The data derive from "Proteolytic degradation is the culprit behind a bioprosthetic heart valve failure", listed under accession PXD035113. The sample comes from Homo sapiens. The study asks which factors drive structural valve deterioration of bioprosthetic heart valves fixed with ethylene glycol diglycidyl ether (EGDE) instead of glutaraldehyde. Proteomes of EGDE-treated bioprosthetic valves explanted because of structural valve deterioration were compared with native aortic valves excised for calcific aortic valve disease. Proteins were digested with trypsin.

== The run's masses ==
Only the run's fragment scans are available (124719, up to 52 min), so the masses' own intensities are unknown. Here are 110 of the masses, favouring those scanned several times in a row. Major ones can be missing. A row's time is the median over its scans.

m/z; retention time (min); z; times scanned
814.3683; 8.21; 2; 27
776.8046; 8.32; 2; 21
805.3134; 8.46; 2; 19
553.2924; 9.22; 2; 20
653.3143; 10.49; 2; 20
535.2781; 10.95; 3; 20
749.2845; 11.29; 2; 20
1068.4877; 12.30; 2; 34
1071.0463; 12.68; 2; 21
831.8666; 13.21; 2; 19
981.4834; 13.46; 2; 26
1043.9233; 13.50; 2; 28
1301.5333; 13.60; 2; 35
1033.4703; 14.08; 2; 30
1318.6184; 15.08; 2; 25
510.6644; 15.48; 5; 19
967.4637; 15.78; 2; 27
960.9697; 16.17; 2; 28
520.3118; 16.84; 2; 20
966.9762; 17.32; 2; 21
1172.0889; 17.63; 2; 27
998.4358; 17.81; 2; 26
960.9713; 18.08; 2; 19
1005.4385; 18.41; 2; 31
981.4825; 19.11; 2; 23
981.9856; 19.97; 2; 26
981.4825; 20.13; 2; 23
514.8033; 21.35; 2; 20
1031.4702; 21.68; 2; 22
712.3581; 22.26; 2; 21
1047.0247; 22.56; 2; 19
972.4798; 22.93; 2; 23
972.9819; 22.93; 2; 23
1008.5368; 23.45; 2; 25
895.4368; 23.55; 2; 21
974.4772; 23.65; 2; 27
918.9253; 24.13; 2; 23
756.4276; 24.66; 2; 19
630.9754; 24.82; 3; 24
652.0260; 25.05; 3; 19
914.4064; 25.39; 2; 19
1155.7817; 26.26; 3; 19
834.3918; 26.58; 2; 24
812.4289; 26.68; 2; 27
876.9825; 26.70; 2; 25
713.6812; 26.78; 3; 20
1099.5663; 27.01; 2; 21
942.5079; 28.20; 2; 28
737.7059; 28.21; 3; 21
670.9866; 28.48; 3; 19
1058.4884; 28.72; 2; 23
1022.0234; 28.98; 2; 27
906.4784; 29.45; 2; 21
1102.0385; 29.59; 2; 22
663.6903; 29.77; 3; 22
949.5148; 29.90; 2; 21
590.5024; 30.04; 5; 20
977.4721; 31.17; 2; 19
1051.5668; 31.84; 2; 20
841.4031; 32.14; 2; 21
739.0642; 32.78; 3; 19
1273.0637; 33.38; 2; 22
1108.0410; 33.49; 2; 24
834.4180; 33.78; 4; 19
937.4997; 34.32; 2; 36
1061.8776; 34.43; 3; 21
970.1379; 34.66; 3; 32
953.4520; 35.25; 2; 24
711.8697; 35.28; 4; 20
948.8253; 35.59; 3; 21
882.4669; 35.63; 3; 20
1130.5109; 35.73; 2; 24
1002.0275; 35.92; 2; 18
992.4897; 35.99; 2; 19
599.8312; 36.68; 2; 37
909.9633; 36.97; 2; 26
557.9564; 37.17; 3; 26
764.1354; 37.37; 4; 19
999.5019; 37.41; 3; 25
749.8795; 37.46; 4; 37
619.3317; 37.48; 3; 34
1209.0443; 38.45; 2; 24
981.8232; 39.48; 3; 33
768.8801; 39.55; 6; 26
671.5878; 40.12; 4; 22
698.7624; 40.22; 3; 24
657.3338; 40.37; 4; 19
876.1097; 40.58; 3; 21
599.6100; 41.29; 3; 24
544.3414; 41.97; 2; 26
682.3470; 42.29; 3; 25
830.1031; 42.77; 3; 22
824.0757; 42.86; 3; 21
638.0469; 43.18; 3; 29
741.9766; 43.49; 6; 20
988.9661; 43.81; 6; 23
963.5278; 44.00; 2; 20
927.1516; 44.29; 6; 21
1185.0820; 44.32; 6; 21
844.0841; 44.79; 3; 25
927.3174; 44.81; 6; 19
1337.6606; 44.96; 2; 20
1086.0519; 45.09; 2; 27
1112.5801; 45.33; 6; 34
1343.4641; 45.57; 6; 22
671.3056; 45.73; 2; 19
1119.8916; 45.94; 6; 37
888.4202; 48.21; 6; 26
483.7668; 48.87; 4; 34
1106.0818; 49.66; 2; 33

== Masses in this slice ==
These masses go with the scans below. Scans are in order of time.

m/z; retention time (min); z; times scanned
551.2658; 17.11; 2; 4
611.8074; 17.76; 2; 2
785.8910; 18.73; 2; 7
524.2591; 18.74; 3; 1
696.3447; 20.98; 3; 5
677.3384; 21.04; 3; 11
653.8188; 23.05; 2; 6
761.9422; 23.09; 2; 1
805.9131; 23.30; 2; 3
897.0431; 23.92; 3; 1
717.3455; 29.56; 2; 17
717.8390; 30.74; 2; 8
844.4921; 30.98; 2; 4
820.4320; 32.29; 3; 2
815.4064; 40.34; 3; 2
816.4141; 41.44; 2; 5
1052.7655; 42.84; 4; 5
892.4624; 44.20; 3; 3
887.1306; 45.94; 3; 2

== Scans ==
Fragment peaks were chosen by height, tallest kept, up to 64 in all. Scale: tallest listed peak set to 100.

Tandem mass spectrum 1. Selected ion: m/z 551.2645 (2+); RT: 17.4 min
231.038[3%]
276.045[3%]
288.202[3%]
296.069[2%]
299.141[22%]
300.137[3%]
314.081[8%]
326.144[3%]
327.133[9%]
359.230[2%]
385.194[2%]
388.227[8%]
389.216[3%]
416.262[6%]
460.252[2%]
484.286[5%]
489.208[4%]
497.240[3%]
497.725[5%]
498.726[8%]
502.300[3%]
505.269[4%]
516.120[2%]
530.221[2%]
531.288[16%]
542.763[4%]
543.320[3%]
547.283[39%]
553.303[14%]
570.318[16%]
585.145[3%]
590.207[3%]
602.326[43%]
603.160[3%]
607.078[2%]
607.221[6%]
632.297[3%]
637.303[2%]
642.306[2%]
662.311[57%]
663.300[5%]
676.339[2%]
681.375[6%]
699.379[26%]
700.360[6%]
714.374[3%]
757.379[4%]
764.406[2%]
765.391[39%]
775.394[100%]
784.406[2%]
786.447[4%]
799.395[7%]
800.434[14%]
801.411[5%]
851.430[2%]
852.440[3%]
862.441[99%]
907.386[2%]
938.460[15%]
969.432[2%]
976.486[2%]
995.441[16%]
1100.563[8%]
Peptide: YYLTD[Carbamidomethyl]VDR
Conf.: 45%
Fragment matches:
- y6, 775.394
- y5, 662.311
- a2, 299.141
- y7, 938.460
- b2, 327.133
- y6-H2O, 757.379
- y3, 389.216

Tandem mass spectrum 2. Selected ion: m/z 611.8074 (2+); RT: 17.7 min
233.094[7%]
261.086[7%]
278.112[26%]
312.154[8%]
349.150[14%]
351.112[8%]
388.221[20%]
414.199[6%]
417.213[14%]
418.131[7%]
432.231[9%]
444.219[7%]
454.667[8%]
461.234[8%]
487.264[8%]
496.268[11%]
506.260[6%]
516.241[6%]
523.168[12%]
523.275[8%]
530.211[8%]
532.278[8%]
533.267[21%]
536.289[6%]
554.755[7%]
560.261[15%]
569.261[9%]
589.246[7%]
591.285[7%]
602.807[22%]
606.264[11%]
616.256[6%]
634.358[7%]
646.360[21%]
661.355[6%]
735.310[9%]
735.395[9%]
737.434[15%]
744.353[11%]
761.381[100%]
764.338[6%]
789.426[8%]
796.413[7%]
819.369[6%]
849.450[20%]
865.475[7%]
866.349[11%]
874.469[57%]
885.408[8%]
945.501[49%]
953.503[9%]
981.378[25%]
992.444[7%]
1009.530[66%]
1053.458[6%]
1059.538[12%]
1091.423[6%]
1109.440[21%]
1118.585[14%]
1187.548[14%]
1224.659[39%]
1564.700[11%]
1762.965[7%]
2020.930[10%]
Peptide: YNALDLTNNGK
Conf.: 99%
Fragment matches:
- y7, 761.381
- y8, 874.469
- y9, 945.501
- b2, 278.112
- precursor-H2O 2+, 602.807
- y5, 533.267
- y6, 646.360
- b3, 349.150
- y10, 1059.538
- y7-NH3, 744.353
- b2-NH3, 261.086
- b4-H2O, 444.219
- internal NALD, 414.199
- y5-NH3, 516.241

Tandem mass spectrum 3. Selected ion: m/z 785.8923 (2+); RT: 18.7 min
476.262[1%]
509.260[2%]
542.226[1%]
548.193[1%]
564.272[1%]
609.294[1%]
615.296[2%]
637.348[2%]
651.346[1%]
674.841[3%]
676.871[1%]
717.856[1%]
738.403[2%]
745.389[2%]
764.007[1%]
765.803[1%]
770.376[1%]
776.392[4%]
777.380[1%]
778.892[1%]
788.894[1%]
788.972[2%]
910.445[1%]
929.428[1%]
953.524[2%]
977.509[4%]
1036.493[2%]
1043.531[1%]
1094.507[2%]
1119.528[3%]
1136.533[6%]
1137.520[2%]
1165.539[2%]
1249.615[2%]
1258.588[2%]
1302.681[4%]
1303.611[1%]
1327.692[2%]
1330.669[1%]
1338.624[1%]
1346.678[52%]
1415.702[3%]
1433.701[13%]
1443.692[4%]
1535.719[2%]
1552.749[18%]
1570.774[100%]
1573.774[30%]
Peptide: HSPIC[Carbamidomethyl]HTTMAFLR
Conf.: 90%
Fragment matches:
- y11, 1346.678
- y12, 1433.701
- y9, 1136.533
- y12-H2O, 1415.702
- y10, 1249.615
- y6, 738.403
- y5, 637.348

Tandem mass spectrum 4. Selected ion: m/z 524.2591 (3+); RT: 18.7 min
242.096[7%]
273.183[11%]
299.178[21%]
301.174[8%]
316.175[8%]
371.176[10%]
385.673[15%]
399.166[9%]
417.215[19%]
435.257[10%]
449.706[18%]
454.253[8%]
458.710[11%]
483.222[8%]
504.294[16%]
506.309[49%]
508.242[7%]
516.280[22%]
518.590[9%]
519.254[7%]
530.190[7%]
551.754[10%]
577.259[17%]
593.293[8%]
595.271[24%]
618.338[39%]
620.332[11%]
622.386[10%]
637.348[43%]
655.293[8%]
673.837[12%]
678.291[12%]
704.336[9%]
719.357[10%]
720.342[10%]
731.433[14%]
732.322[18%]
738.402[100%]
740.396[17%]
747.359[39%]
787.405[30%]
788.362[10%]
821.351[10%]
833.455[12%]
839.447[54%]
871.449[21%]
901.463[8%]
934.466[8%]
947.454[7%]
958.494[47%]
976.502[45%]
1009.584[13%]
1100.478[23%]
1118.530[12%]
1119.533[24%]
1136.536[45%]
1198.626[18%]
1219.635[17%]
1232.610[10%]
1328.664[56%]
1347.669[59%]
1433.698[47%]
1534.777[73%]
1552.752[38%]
The same neutral mass as scan 3, at another charge and at about the same time. The peaks in common include that scan's y5, y6, y9 and y12.
Peptide: HSPIC[Carbamidomethyl]HTTMAFLR
Conf.: 99%
Fragment matches:
- y6, 738.402
- y11-H2O, 1328.664
- y7, 839.447
- y4, 506.309
- y12, 1433.698
- y8-H2O, 958.494
- y8, 976.502
- y9, 1136.536
- y5, 637.348
- b5, 595.271
- b6, 732.322
- b5-H2O, 577.259
- y9-H2O, 1118.530
- y11 2+, 673.837
- y5-NH3, 620.332
- b8-H2O 2+, 458.710
- y10-NH3, 1232.610
- internal PIC[Carbamidomethyl], 371.176
- precursor-NH3 3+, 518.590

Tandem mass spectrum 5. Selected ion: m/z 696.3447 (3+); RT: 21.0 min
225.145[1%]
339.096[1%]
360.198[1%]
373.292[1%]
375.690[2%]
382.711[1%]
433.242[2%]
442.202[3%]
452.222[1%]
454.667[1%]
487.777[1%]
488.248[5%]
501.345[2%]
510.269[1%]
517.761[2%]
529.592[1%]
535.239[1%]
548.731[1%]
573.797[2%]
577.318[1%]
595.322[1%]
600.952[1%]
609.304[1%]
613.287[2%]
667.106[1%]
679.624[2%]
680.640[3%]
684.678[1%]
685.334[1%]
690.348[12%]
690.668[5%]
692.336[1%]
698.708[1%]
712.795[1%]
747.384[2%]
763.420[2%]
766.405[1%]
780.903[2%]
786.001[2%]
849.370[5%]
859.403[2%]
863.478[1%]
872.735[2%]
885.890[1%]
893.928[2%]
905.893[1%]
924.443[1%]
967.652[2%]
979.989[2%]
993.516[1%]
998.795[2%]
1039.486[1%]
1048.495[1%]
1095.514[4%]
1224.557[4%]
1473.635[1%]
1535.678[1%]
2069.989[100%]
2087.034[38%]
Peptide: QLKEH[Carbamidomethyl]AVEGDC[Carbamidomethyl]DFQLLK
Conf.: 25%
Could also be: QLKE[Carbamidomethyl]HAVEGDC[Carbamidomethyl]DFQLLK [10%]
The peaks do not settle the modification site.
Fragment matches, assuming the first:
- precursor, 2087.034
- precursor-H2O 3+, 690.348
- precursor-NH3 3+, 690.668
- b8-NH3 2+, 488.248
- b14-NH3 2+, 849.370
- y9, 1095.514
- y10, 1224.557
- y6, 763.420
- y4, 501.345
- y14 2+, 859.403
- y16 2+, 979.989
- b6-NH3, 747.384
- b6 2+, 382.711
- b15-NH3 2+, 905.893
- b7, 863.478

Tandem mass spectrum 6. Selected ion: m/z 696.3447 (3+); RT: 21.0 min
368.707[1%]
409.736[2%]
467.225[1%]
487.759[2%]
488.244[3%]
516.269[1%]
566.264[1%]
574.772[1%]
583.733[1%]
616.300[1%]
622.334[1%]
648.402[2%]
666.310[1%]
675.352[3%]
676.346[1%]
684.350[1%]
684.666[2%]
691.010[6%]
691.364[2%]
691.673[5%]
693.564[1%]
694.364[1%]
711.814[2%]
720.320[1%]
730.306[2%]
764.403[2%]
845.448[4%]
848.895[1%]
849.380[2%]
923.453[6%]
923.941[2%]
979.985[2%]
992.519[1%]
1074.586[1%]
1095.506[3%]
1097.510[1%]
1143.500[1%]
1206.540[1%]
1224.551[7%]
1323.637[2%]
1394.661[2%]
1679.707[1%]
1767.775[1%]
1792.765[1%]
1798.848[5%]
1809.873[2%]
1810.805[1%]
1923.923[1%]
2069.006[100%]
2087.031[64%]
Peptide: QLKEH[Carbamidomethyl]AVEGDC[Carbamidomethyl]DFQLLK
Conf.: 15%
Could also be: QLK[Carbamidomethyl]EHAVEGDC[Carbamidomethyl]DFQLLK [10%]; QLKE[Carbamidomethyl]HAVEGDC[Carbamidomethyl]DFQLLK [5%]
The peaks do not settle the modification site.
Fragment matches, assuming the first:
- precursor, 2087.031
- y10, 1224.551
- y7, 923.453
- b7-H2O, 845.448
- b8-NH3 2+, 488.244
- b5-H2O, 675.352
- y9, 1095.506
- b8-H2O 2+, 487.759
- b12-NH3 2+, 711.814
- b14-NH3 2+, 849.380
- y11, 1323.637
- y12, 1394.661
- y5, 648.402
- b6, 764.403
- y16 2+, 979.985
- b15-NH3, 1810.805
- b8, 992.519
- y10-H2O, 1206.540
- b12 2+, 720.320
- b16-NH3, 1923.923
- b9-H2O 2+, 516.269
- b5-NH3, 676.346

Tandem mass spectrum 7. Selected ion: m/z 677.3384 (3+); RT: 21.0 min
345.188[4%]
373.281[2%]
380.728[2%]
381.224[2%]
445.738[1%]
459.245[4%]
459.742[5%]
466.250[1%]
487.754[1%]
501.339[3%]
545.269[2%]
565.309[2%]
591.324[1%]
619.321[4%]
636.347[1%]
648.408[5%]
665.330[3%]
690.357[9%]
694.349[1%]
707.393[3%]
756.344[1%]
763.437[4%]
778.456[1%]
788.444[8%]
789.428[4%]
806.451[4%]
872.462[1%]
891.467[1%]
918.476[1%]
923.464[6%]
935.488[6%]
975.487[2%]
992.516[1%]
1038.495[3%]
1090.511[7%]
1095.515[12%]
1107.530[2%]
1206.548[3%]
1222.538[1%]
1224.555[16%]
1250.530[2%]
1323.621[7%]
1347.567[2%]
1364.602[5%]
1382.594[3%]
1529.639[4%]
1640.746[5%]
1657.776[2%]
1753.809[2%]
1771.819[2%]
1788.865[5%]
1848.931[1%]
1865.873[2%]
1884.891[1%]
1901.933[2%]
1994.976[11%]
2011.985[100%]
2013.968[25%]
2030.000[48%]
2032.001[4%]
Peptide: QLKEHAVEGDC[Carbamidomethyl]DFQLLK
Conf.: 99%
Fragment matches:
- precursor, 2030.000
- y10, 1224.555
- y9, 1095.515
- b6-NH3, 690.357
- b7-H2O, 788.444
- y11, 1323.621
- b10-NH3, 1090.511
- y7, 923.464
- b8, 935.488
- y15, 1788.865
- b8-NH3 2+, 459.742
- y5, 648.408
- b12-H2O, 1364.602
- b5-NH3, 619.321
- b8-H2O 2+, 459.245
- b7-NH3, 789.428
- b6-H2O 2+, 345.188
- b7, 806.451
- y6, 763.437
- y10-H2O, 1206.548
- b12, 1382.594
- y8, 1038.495
- y4, 501.339
- b11-NH3, 1250.530
- b10-H2O 2+, 545.269
- b9-NH3, 975.487
- y16, 1901.933
- b16-H2O, 1865.873
- b10, 1107.530
- y3, 373.281
- y15-NH3, 1771.819
- y16-NH3, 1884.891
- a7, 778.456
- b5, 636.347
- b8-NH3, 918.476
- b9-H2O 2+, 487.754
- b9, 992.516

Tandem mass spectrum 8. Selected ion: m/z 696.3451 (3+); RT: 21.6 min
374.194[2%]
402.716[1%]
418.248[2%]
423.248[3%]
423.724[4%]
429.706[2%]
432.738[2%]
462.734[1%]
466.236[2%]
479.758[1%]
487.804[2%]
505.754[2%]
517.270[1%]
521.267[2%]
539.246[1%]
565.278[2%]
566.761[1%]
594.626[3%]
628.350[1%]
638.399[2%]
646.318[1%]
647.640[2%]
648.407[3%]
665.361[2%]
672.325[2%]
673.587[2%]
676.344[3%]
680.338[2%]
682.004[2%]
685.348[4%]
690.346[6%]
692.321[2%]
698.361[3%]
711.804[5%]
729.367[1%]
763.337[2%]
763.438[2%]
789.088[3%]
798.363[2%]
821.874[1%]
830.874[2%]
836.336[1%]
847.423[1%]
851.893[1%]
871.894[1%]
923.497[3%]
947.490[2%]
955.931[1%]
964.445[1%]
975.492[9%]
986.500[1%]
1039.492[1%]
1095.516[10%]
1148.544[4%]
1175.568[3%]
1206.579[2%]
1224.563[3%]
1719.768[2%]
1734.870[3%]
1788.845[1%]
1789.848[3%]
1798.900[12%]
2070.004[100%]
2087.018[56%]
Peptide: QLK[Carbamidomethyl]EHAVEGDC[Carbamidomethyl]DFQLLK
Conf.: 15%
Could also be: [Carbamidomethyl]-QLKEHAVEGDC[Carbamidomethyl]DFQLLK [10%]; QLKEH[Carbamidomethyl]AVEGDC[Carbamidomethyl]DFQLLK [10%]
The peaks do not settle the modification site.
Fragment matches, assuming the first:
- precursor, 2087.018
- y9, 1095.516
- b8-NH3, 975.492
- precursor-H2O 3+, 690.346
- b12-NH3 2+, 711.804
- b7-NH3 2+, 423.724
- y10, 1224.563
- y5, 648.407
- b5-NH3, 676.344
- b6-NH3 2+, 374.194
- y6, 763.438
- y14 2+, 830.874
- y14-H2O 2+, 821.874
- y9-H2O 2+, 539.246

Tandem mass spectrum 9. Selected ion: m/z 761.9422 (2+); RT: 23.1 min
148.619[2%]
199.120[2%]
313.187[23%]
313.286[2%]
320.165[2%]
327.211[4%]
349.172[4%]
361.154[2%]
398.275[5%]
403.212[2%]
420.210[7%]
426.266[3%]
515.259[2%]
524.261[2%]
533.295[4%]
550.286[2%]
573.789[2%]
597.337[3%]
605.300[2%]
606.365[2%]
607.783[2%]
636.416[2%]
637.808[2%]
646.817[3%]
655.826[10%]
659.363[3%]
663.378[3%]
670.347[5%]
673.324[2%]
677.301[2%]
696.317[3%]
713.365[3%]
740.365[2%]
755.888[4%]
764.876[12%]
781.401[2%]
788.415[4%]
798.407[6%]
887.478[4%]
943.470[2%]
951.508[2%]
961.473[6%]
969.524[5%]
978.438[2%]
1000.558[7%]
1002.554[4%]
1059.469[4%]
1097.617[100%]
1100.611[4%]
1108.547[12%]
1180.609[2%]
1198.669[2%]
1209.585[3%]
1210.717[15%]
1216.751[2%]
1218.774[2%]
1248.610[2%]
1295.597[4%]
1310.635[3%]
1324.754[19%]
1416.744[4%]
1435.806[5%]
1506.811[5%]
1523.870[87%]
Peptide: VVNLPIVERPVC[Carbamidomethyl]K
Conf.: 85%
Could also be: VVNLPLVERPVC[Carbamidomethyl]K [15%]
Leucine and isoleucine cannot be told apart here.
Fragment matches, assuming the first:
- y9, 1097.617
- b3, 313.187
- y11, 1324.754
- y10, 1210.717
- y8, 1000.558
- a4, 398.275
- y7, 887.478
- y6, 788.415
- y5, 659.363
- b4, 426.266
- y10-NH3 2+, 597.337
- b6, 636.416
- b11, 1216.751

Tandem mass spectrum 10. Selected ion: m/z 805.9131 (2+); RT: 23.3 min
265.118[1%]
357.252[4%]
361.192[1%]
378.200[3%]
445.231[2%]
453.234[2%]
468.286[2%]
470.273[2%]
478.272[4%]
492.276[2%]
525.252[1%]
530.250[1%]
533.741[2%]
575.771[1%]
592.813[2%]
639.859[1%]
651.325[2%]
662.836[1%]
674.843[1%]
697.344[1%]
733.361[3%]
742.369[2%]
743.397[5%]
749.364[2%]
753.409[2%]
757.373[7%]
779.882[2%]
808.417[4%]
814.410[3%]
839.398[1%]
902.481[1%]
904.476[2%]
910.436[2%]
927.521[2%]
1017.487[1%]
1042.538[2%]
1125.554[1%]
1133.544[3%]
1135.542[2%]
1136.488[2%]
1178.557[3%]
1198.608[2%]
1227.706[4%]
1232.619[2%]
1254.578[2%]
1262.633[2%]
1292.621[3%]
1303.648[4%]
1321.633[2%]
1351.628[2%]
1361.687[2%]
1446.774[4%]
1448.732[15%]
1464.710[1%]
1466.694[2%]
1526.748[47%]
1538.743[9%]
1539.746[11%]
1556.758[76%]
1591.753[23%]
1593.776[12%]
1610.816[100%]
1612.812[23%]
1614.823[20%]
Peptide: HGLAVFQDEGAEPLK
Conf.: 90%
Fragment matches:
- precursor, 1610.816
- y7, 743.397
- b5, 478.272
- y3, 357.252
- y12, 1303.648
- y10, 1133.544
- b12, 1254.578
- b7, 753.409
- b13, 1351.628
- y11, 1232.619
- y4-H2O, 468.286
- b4-H2O, 361.192
- b11, 1125.554
- b14, 1464.710

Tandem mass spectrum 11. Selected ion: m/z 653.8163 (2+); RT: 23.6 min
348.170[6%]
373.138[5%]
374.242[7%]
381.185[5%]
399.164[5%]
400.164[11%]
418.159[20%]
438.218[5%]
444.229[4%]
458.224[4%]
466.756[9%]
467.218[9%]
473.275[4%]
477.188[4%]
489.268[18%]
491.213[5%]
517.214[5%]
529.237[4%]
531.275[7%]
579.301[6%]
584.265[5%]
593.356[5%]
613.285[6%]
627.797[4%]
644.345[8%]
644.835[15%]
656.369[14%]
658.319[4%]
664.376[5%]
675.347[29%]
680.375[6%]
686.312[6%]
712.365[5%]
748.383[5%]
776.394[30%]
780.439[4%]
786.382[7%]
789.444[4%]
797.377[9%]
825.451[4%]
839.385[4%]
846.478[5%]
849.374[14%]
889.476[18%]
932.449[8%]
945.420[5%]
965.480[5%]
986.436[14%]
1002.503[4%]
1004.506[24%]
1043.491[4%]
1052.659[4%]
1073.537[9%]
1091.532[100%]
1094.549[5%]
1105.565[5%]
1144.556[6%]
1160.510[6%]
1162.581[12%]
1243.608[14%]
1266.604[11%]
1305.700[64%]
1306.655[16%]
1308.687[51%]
Peptide: no peptide assigned

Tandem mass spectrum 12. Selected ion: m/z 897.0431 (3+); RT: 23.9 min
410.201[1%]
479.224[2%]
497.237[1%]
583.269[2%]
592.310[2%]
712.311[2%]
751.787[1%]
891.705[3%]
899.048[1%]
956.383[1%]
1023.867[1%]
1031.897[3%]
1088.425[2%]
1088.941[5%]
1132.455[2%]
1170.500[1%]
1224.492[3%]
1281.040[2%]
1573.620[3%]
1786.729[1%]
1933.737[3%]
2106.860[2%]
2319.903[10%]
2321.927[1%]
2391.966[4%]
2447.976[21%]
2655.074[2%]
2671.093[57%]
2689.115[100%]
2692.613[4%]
Peptide: QLGAGSIEEC[Carbamidomethyl]AAKC[Carbamidomethyl]EEDEEFTC[Carbamidomethyl]R
Conf.: 99%
Fragment matches:
- precursor, 2689.115
- y21, 2447.976
- y19, 2319.903
- y16 2+, 1031.897
- y15, 1933.737
- y21 2+, 1224.492
- y12, 1573.620
- y4, 583.269
- b19, 2106.860
- y5, 712.311
- y17 2+, 1088.425
- y22 2+, 1281.040
- b6-NH3, 497.237
- y11 2+, 751.787
- b12-NH3, 1170.500
- b5-NH3, 410.201
- y7, 956.383

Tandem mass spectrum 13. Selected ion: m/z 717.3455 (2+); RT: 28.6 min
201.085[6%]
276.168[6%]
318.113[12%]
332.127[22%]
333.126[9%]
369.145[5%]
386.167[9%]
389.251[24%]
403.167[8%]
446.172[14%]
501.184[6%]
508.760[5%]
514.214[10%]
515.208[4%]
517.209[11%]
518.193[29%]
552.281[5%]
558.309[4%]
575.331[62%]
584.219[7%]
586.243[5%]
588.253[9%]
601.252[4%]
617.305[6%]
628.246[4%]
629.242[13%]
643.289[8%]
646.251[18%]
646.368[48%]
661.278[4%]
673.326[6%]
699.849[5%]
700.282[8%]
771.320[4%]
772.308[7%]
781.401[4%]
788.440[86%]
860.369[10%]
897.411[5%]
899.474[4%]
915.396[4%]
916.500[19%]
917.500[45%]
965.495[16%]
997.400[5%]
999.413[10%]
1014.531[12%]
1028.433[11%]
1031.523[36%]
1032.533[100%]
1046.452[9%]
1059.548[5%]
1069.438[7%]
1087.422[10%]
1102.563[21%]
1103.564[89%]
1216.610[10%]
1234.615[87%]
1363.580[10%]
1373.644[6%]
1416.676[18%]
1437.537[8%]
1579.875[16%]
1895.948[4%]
Peptide: AEMADQAAAWLTR
Conf.: 99%
Fragment matches:
- y7, 788.440
- y4, 575.331
- y5, 646.368
- y9, 1031.523
- b5, 518.193
- y3, 389.251
- b3, 332.127
- y10, 1102.563
- y8, 916.500
- b6, 646.251
- internal MADQ, 446.172
- internal MAD, 318.113
- internal ADQA, 386.167
- b4, 403.167
- y11 2+, 617.305
- y2, 276.168
- b2, 201.085
- y8-NH3, 899.474
- y4-NH3, 558.309
- b6-H2O, 628.246

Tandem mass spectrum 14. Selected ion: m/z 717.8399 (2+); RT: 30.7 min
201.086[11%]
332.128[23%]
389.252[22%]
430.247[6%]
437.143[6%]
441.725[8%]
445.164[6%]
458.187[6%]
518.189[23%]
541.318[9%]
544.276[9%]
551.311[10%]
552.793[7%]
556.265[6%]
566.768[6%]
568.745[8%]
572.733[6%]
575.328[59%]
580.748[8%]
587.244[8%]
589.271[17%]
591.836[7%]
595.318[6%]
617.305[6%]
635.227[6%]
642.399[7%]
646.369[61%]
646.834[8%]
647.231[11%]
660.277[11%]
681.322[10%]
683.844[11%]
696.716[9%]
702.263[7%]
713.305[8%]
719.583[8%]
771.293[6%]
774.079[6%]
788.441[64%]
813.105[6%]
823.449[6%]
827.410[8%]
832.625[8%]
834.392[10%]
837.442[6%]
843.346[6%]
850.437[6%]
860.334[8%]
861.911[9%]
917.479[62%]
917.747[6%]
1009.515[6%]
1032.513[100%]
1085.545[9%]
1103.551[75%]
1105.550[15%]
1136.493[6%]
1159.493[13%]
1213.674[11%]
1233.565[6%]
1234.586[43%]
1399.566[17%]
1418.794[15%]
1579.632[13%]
Compared with scan 13, the neutral mass is about 0.99 Da heavier. Recurring here: that scan's b2, b3, b5, y3, y4, y5 and y7. Moved by the same mass: scan 13's b6 to 647.231, y8 to 917.479, y9 to 1032.513, y10 to 1103.551.
Peptide: AEMADQ[Deamidated]AAAWLTR
Conf.: 99%
Fragment matches:
- y9, 1032.513
- y10, 1103.551
- y7, 788.441
- y8, 917.479
- y5, 646.369
- y4, 575.328
- y11, 1234.586
- b3, 332.128
- b5, 518.189
- y3, 389.252
- b11, 1159.493
- b6, 647.231
- b2, 201.086
- y10-H2O, 1085.545
- b9, 860.334
- b8-H2O, 771.293

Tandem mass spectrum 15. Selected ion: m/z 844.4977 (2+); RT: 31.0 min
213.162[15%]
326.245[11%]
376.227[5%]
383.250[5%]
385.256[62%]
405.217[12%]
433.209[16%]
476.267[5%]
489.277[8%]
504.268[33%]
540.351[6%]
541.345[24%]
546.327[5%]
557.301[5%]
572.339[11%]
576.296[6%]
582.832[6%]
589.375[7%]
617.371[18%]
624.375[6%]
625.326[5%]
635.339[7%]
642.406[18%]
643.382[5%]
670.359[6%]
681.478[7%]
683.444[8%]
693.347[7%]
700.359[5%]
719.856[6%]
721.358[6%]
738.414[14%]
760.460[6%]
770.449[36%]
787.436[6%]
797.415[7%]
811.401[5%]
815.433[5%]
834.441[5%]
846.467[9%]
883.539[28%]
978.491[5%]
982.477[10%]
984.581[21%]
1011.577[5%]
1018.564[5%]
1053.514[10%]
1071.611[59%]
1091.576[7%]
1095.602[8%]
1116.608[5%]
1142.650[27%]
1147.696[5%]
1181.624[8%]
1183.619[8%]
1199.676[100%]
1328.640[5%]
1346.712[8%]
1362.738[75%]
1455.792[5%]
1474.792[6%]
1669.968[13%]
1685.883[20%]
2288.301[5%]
Peptide: VLYLKNLSPRVTER
Conf.: 90%
Fragment matches:
- y10, 1199.676
- y9, 1071.611
- y4, 504.268
- b11 2+, 642.406
- b2, 213.162
- y12 2+, 738.414
- y3, 405.217
- b9-NH3, 1011.577
- b3, 376.227

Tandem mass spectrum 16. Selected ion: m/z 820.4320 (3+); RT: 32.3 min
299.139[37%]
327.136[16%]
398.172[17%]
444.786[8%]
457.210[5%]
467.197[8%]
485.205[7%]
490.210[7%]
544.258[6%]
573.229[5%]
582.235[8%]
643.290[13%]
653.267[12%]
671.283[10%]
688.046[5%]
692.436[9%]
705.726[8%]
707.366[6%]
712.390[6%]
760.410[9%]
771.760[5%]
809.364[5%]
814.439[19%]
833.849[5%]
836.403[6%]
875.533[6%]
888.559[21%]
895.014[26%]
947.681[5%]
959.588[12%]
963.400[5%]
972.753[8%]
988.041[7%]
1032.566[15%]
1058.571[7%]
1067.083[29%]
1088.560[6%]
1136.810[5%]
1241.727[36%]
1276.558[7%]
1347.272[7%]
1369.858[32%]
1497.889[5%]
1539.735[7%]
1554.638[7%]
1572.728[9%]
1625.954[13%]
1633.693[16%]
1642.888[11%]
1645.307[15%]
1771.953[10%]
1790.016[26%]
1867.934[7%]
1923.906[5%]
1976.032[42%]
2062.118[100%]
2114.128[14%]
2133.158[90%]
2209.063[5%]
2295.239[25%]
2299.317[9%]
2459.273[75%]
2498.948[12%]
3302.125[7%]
Peptide: YYASWYQQKPGQAPVLVIYGK
Conf.: 99%
Fragment matches:
- y18, 2062.118
- y19, 2133.158
- precursor, 2459.273
- a2, 299.139
- y12, 1241.727
- y19 2+, 1067.083
- y16 2+, 895.014
- y8, 888.559
- precursor-H2O 3+, 814.439
- b3, 398.172
- b2, 327.136
- y15, 1625.954
- a5, 643.290
- y9, 959.588
- b5-H2O, 653.267
- b5, 671.283
- y6, 692.436
- b4-H2O, 467.197
- y8 2+, 444.786
- b4, 485.205
- y19-NH3 2+, 1058.571
- y17 2+, 988.041
- y18 3+, 688.046
- y14, 1497.889
- a4, 457.210

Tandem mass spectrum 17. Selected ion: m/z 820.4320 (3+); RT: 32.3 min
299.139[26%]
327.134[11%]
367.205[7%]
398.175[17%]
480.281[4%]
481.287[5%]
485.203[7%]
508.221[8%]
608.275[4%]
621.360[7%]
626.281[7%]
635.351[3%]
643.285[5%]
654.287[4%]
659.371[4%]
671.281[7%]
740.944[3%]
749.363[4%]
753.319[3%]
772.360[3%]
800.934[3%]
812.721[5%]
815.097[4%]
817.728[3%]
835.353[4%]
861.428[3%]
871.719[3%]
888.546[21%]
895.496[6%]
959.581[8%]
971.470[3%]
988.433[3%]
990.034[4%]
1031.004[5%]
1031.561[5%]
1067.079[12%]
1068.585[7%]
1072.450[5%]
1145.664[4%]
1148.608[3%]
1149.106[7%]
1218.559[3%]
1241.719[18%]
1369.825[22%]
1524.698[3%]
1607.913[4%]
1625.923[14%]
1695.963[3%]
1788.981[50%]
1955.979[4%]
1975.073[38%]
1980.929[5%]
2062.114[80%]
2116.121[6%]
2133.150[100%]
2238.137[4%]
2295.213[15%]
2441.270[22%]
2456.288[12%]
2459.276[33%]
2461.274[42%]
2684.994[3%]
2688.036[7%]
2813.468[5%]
The same precursor as scan 16 and at about the same time. Shared peaks include scan 16's b5, y8, y9, y12, y15, y18, y19 and y19 2+.
Peptide: YYASWYQQKPGQAPVLVIYGK
Conf.: 99%
Fragment matches:
- y19, 2133.150
- y18, 2062.114
- y16, 1788.981
- y17, 1975.073
- precursor, 2459.276
- a2, 299.139
- y13, 1369.825
- y8, 888.546
- y12, 1241.719
- b3, 398.175
- y15, 1625.923
- y19 2+, 1067.079
- b2, 327.134
- y9, 959.581
- internal YASW, 508.221
- b4, 485.203
- y20 2+ isotope, 1149.106
- b5, 671.281
- y12 2+, 621.360
- y19-NH3, 2116.121
- a5, 643.285
- b8-H2O, 1072.450
- y18 2+, 1031.561
- b19-H2O, 2238.137
- y4, 480.281
- b9, 1218.559
- y20 2+, 1148.608

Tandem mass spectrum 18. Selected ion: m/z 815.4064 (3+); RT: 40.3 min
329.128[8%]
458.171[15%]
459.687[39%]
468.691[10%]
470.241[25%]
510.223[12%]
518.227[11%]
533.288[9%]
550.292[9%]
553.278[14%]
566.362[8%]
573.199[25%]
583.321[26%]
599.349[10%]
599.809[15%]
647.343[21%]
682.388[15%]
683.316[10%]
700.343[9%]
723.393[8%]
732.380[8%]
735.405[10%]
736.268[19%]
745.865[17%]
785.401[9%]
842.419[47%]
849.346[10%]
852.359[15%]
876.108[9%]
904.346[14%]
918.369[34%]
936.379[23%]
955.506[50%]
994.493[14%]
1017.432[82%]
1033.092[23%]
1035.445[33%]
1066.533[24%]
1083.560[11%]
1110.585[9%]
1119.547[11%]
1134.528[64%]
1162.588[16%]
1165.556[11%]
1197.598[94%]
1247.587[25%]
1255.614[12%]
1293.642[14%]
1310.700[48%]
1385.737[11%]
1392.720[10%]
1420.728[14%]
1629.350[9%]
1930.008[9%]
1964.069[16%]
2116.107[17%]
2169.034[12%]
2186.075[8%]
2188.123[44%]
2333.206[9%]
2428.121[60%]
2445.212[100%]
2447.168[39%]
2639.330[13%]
Peptide: unidentified

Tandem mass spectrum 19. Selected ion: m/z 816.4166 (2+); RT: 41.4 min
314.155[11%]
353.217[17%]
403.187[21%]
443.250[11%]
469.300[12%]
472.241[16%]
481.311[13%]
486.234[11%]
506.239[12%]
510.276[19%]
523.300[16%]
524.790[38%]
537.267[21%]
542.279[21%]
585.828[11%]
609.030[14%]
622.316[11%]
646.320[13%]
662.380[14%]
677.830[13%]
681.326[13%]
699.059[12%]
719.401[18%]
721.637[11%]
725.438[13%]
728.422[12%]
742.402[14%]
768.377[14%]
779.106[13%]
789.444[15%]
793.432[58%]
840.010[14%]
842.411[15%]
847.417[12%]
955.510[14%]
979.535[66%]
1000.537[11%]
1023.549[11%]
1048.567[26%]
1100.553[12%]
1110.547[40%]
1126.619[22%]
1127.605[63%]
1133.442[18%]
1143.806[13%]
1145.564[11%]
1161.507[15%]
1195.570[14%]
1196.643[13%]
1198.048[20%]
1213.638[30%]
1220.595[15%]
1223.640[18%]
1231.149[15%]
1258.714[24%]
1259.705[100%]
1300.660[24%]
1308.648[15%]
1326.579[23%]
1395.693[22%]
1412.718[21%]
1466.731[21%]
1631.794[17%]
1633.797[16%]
Peptide: MSLSSFSVNRPFLF
Conf.: 99%
Fragment matches:
- y8, 979.535
- y6, 793.432
- y10, 1213.638
- y11, 1300.660
- y9, 1126.619
- b13, 1466.731
- y4, 523.300
- b3-H2O, 314.155

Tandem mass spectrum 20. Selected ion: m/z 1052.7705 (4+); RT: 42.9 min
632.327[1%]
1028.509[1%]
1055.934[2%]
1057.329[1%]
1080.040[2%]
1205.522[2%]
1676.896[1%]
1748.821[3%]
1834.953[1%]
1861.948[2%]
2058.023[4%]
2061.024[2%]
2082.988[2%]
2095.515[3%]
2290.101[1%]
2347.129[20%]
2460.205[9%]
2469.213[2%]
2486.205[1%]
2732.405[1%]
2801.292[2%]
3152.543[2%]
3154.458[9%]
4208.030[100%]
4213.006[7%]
Peptide: LKHLIVTPSGC[Carbamidomethyl]GEQN[Ammonia-loss]MIGMTPTVIAVHYLDETEQWEK
Conf.: 25%
Could also be: LKHLIVTPSGC[Carbamidomethyl]GEQ[Ammonia-loss]NMIGMTPTVIAVHYLDETEQWEK [10%]
The peaks do not settle the modification site.
Fragment matches, assuming the first:
- precursor, 4208.030
- y20, 2347.129
- y21, 2460.205
- y17, 2058.023
- b16, 1748.821
- b17, 1861.948
- y18 2+, 1080.040
- y19, 2290.101

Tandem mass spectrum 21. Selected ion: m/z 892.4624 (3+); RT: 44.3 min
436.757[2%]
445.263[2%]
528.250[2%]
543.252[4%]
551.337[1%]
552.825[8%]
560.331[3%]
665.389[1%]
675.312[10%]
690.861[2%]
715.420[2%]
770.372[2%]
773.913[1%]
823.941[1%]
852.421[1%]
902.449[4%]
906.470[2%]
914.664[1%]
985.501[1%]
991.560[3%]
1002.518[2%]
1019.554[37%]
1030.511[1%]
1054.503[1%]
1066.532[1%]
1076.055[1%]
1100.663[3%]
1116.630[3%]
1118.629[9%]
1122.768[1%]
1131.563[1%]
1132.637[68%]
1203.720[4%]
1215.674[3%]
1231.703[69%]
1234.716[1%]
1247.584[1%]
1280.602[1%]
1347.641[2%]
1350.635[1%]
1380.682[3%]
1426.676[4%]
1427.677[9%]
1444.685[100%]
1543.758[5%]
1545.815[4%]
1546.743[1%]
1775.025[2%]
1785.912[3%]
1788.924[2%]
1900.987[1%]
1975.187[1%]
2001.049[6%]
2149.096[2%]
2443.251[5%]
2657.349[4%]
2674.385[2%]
Peptide: FNRPFLMIIVPTDTQNIFFM[Oxidation]SK
Conf.: 99%
Fragment matches:
- y12, 1444.685
- b10, 1231.703
- b9, 1132.637
- b8, 1019.554
- y5, 675.312
- y12-NH3, 1427.677
- b17, 2001.049
- y13, 1543.758
- a10, 1203.720
- y12-H2O, 1426.676
- y7, 902.449
- a8, 991.560
- y12-CH4SO, 1380.682
- y11, 1347.641
- y4, 528.250
- b7, 906.470
- b8-NH3, 1002.518
- b12 2+, 715.420
- y9, 1131.563
- y16, 1900.987
- y8, 1030.511

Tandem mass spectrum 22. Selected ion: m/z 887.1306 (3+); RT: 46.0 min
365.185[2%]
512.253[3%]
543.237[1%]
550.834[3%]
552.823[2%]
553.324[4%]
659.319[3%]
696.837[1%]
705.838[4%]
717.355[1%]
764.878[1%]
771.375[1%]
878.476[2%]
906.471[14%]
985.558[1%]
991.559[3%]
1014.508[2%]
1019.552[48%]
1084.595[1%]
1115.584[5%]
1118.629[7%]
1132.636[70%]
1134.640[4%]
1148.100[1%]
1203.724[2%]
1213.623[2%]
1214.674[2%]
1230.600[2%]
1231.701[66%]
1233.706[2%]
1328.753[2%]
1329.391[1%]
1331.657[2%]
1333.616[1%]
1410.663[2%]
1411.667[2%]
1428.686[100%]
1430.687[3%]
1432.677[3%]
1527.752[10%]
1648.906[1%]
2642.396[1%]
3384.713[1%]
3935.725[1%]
Against scan 21, the neutral mass is about 16.00 Da lighter. Shared peaks include scan 21's b7, b8, b9 and b10. Shifted by that mass: scan 21's y4 to 512.253, y5 to 659.319, y8 to 1014.508, y12 to 1428.686, y13 to 1527.752.
Peptide: FNRPFLMIIVPTDTQNIFFMSK
Conf.: 99%
Fragment matches:
- y12, 1428.686
- b9, 1132.636
- b10, 1231.701
- b8, 1019.552
- b7, 906.471
- y13, 1527.752
- y12-H2O 2+, 705.838
- y4, 512.253
- a8, 991.559
- y5, 659.319
- b15-H2O 2+, 878.476
- y3, 365.185
- b11, 1328.753
- y12-NH3, 1411.667
- y8, 1014.508
- b10-NH3, 1214.674
- y12-H2O, 1410.663
- b20 2+, 1213.623
- b19 2+, 1148.100
- internal PTDTQ, 543.237

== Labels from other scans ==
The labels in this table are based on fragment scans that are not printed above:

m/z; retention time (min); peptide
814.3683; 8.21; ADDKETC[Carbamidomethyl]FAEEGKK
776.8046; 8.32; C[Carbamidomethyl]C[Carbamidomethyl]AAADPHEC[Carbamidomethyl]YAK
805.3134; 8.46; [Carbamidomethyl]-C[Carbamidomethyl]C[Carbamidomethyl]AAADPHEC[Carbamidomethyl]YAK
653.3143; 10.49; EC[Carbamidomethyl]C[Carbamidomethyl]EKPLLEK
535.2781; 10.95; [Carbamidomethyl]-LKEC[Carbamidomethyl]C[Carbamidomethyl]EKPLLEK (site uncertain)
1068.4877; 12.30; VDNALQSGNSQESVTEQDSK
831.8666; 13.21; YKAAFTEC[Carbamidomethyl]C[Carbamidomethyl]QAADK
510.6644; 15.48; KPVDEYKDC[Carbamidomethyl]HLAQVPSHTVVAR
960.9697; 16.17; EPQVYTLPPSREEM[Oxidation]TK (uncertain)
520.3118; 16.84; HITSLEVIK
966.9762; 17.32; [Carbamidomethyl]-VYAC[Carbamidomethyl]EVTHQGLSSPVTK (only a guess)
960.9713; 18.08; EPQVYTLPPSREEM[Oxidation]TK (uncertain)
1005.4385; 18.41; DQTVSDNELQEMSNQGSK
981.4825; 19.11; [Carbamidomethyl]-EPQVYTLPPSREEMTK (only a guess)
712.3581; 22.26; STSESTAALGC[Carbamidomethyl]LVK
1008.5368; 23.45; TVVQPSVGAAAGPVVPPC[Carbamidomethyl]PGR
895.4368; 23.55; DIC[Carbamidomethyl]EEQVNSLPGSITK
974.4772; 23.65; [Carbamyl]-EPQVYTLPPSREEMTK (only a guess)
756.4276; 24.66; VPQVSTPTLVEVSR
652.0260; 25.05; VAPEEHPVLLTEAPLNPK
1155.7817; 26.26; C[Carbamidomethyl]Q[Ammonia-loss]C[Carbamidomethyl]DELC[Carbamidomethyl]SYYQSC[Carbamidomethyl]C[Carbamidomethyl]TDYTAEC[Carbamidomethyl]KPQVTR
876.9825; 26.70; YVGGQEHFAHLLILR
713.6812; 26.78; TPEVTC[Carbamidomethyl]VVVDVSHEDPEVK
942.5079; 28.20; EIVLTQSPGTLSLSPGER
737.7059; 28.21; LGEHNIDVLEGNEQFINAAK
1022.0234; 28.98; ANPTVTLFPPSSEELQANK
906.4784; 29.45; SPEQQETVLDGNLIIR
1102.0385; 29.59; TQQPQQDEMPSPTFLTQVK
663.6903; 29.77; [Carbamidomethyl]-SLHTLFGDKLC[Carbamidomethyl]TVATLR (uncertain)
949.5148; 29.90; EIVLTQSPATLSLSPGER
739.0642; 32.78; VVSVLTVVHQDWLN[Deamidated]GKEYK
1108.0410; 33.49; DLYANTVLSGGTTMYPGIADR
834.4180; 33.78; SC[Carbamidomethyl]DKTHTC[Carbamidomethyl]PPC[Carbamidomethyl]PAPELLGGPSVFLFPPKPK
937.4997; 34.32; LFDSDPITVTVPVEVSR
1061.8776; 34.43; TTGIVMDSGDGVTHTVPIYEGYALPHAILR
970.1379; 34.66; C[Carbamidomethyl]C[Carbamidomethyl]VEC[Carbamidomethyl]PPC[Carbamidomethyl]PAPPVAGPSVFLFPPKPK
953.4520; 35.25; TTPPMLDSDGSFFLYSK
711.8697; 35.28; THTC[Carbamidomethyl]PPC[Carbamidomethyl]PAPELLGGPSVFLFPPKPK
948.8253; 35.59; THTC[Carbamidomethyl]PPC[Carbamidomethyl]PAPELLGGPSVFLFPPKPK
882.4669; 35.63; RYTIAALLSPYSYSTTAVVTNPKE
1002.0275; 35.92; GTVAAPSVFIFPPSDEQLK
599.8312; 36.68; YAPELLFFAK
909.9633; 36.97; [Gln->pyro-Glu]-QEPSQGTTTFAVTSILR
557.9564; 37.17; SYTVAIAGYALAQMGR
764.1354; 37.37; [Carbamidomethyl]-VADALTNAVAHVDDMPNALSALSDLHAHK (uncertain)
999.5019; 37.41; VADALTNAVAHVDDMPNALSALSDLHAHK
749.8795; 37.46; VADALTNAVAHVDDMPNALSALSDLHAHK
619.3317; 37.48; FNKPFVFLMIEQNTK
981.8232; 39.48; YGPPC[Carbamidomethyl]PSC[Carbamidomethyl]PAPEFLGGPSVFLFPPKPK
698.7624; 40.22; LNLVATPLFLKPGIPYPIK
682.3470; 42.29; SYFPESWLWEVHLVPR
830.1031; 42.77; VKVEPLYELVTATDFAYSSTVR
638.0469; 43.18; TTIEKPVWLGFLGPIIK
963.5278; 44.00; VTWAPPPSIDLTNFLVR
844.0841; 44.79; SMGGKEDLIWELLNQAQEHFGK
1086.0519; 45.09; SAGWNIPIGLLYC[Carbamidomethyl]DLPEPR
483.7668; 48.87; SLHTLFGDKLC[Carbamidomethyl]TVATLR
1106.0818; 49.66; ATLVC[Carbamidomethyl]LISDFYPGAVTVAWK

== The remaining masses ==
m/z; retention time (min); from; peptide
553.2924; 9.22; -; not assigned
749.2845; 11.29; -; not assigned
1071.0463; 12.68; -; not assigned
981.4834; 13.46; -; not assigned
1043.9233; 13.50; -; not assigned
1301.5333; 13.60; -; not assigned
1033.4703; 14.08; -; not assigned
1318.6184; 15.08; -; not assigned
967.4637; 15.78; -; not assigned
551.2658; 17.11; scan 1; YYLTD[Carbamidomethyl]VDR (only a guess)
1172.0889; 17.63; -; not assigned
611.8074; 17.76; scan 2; YNALDLTNNGK
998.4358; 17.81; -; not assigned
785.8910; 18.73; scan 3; HSPIC[Carbamidomethyl]HTTMAFLR
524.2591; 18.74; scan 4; HSPIC[Carbamidomethyl]HTTMAFLR
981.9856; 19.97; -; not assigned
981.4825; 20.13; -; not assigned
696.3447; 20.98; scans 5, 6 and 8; QLKEH[Carbamidomethyl]AVEGDC[Carbamidomethyl]DFQLLK (only a guess)
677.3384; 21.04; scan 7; QLKEHAVEGDC[Carbamidomethyl]DFQLLK
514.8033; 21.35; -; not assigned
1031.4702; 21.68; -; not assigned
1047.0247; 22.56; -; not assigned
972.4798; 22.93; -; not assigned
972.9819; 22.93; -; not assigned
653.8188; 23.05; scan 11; not assigned
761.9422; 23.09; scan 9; VVNLPIVERPVC[Carbamidomethyl]K
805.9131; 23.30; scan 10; HGLAVFQDEGAEPLK
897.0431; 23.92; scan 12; QLGAGSIEEC[Carbamidomethyl]AAKC[Carbamidomethyl]EEDEEFTC[Carbamidomethyl]R
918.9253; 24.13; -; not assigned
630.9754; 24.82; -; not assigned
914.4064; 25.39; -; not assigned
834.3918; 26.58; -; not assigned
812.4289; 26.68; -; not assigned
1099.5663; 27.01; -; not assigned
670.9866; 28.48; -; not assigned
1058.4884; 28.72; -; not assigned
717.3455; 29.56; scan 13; AEMADQAAAWLTR
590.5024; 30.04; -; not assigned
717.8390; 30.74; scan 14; AEMADQ[Deamidated]AAAWLTR
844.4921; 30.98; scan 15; VLYLKNLSPRVTER
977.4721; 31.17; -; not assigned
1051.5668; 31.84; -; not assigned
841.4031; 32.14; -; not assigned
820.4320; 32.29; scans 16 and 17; YYASWYQQKPGQAPVLVIYGK
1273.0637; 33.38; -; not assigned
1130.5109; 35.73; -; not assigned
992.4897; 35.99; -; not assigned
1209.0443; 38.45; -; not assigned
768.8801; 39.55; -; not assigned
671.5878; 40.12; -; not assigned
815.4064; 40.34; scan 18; not assigned
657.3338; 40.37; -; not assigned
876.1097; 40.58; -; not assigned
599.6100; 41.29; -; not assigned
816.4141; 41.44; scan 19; MSLSSFSVNRPFLF
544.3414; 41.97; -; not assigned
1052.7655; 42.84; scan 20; LKHLIVTPSGC[Carbamidomethyl]GEQN[Ammonia-loss]MIGMTPTVIAVHYLDETEQWEK (only a guess)
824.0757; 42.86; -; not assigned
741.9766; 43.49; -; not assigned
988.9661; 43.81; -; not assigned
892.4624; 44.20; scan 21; FNRPFLMIIVPTDTQNIFFM[Oxidation]SK
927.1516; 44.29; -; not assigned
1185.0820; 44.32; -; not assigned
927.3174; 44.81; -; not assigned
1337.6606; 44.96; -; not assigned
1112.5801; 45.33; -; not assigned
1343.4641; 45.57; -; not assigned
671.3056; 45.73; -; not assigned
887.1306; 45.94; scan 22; FNRPFLMIIVPTDTQNIFFMSK
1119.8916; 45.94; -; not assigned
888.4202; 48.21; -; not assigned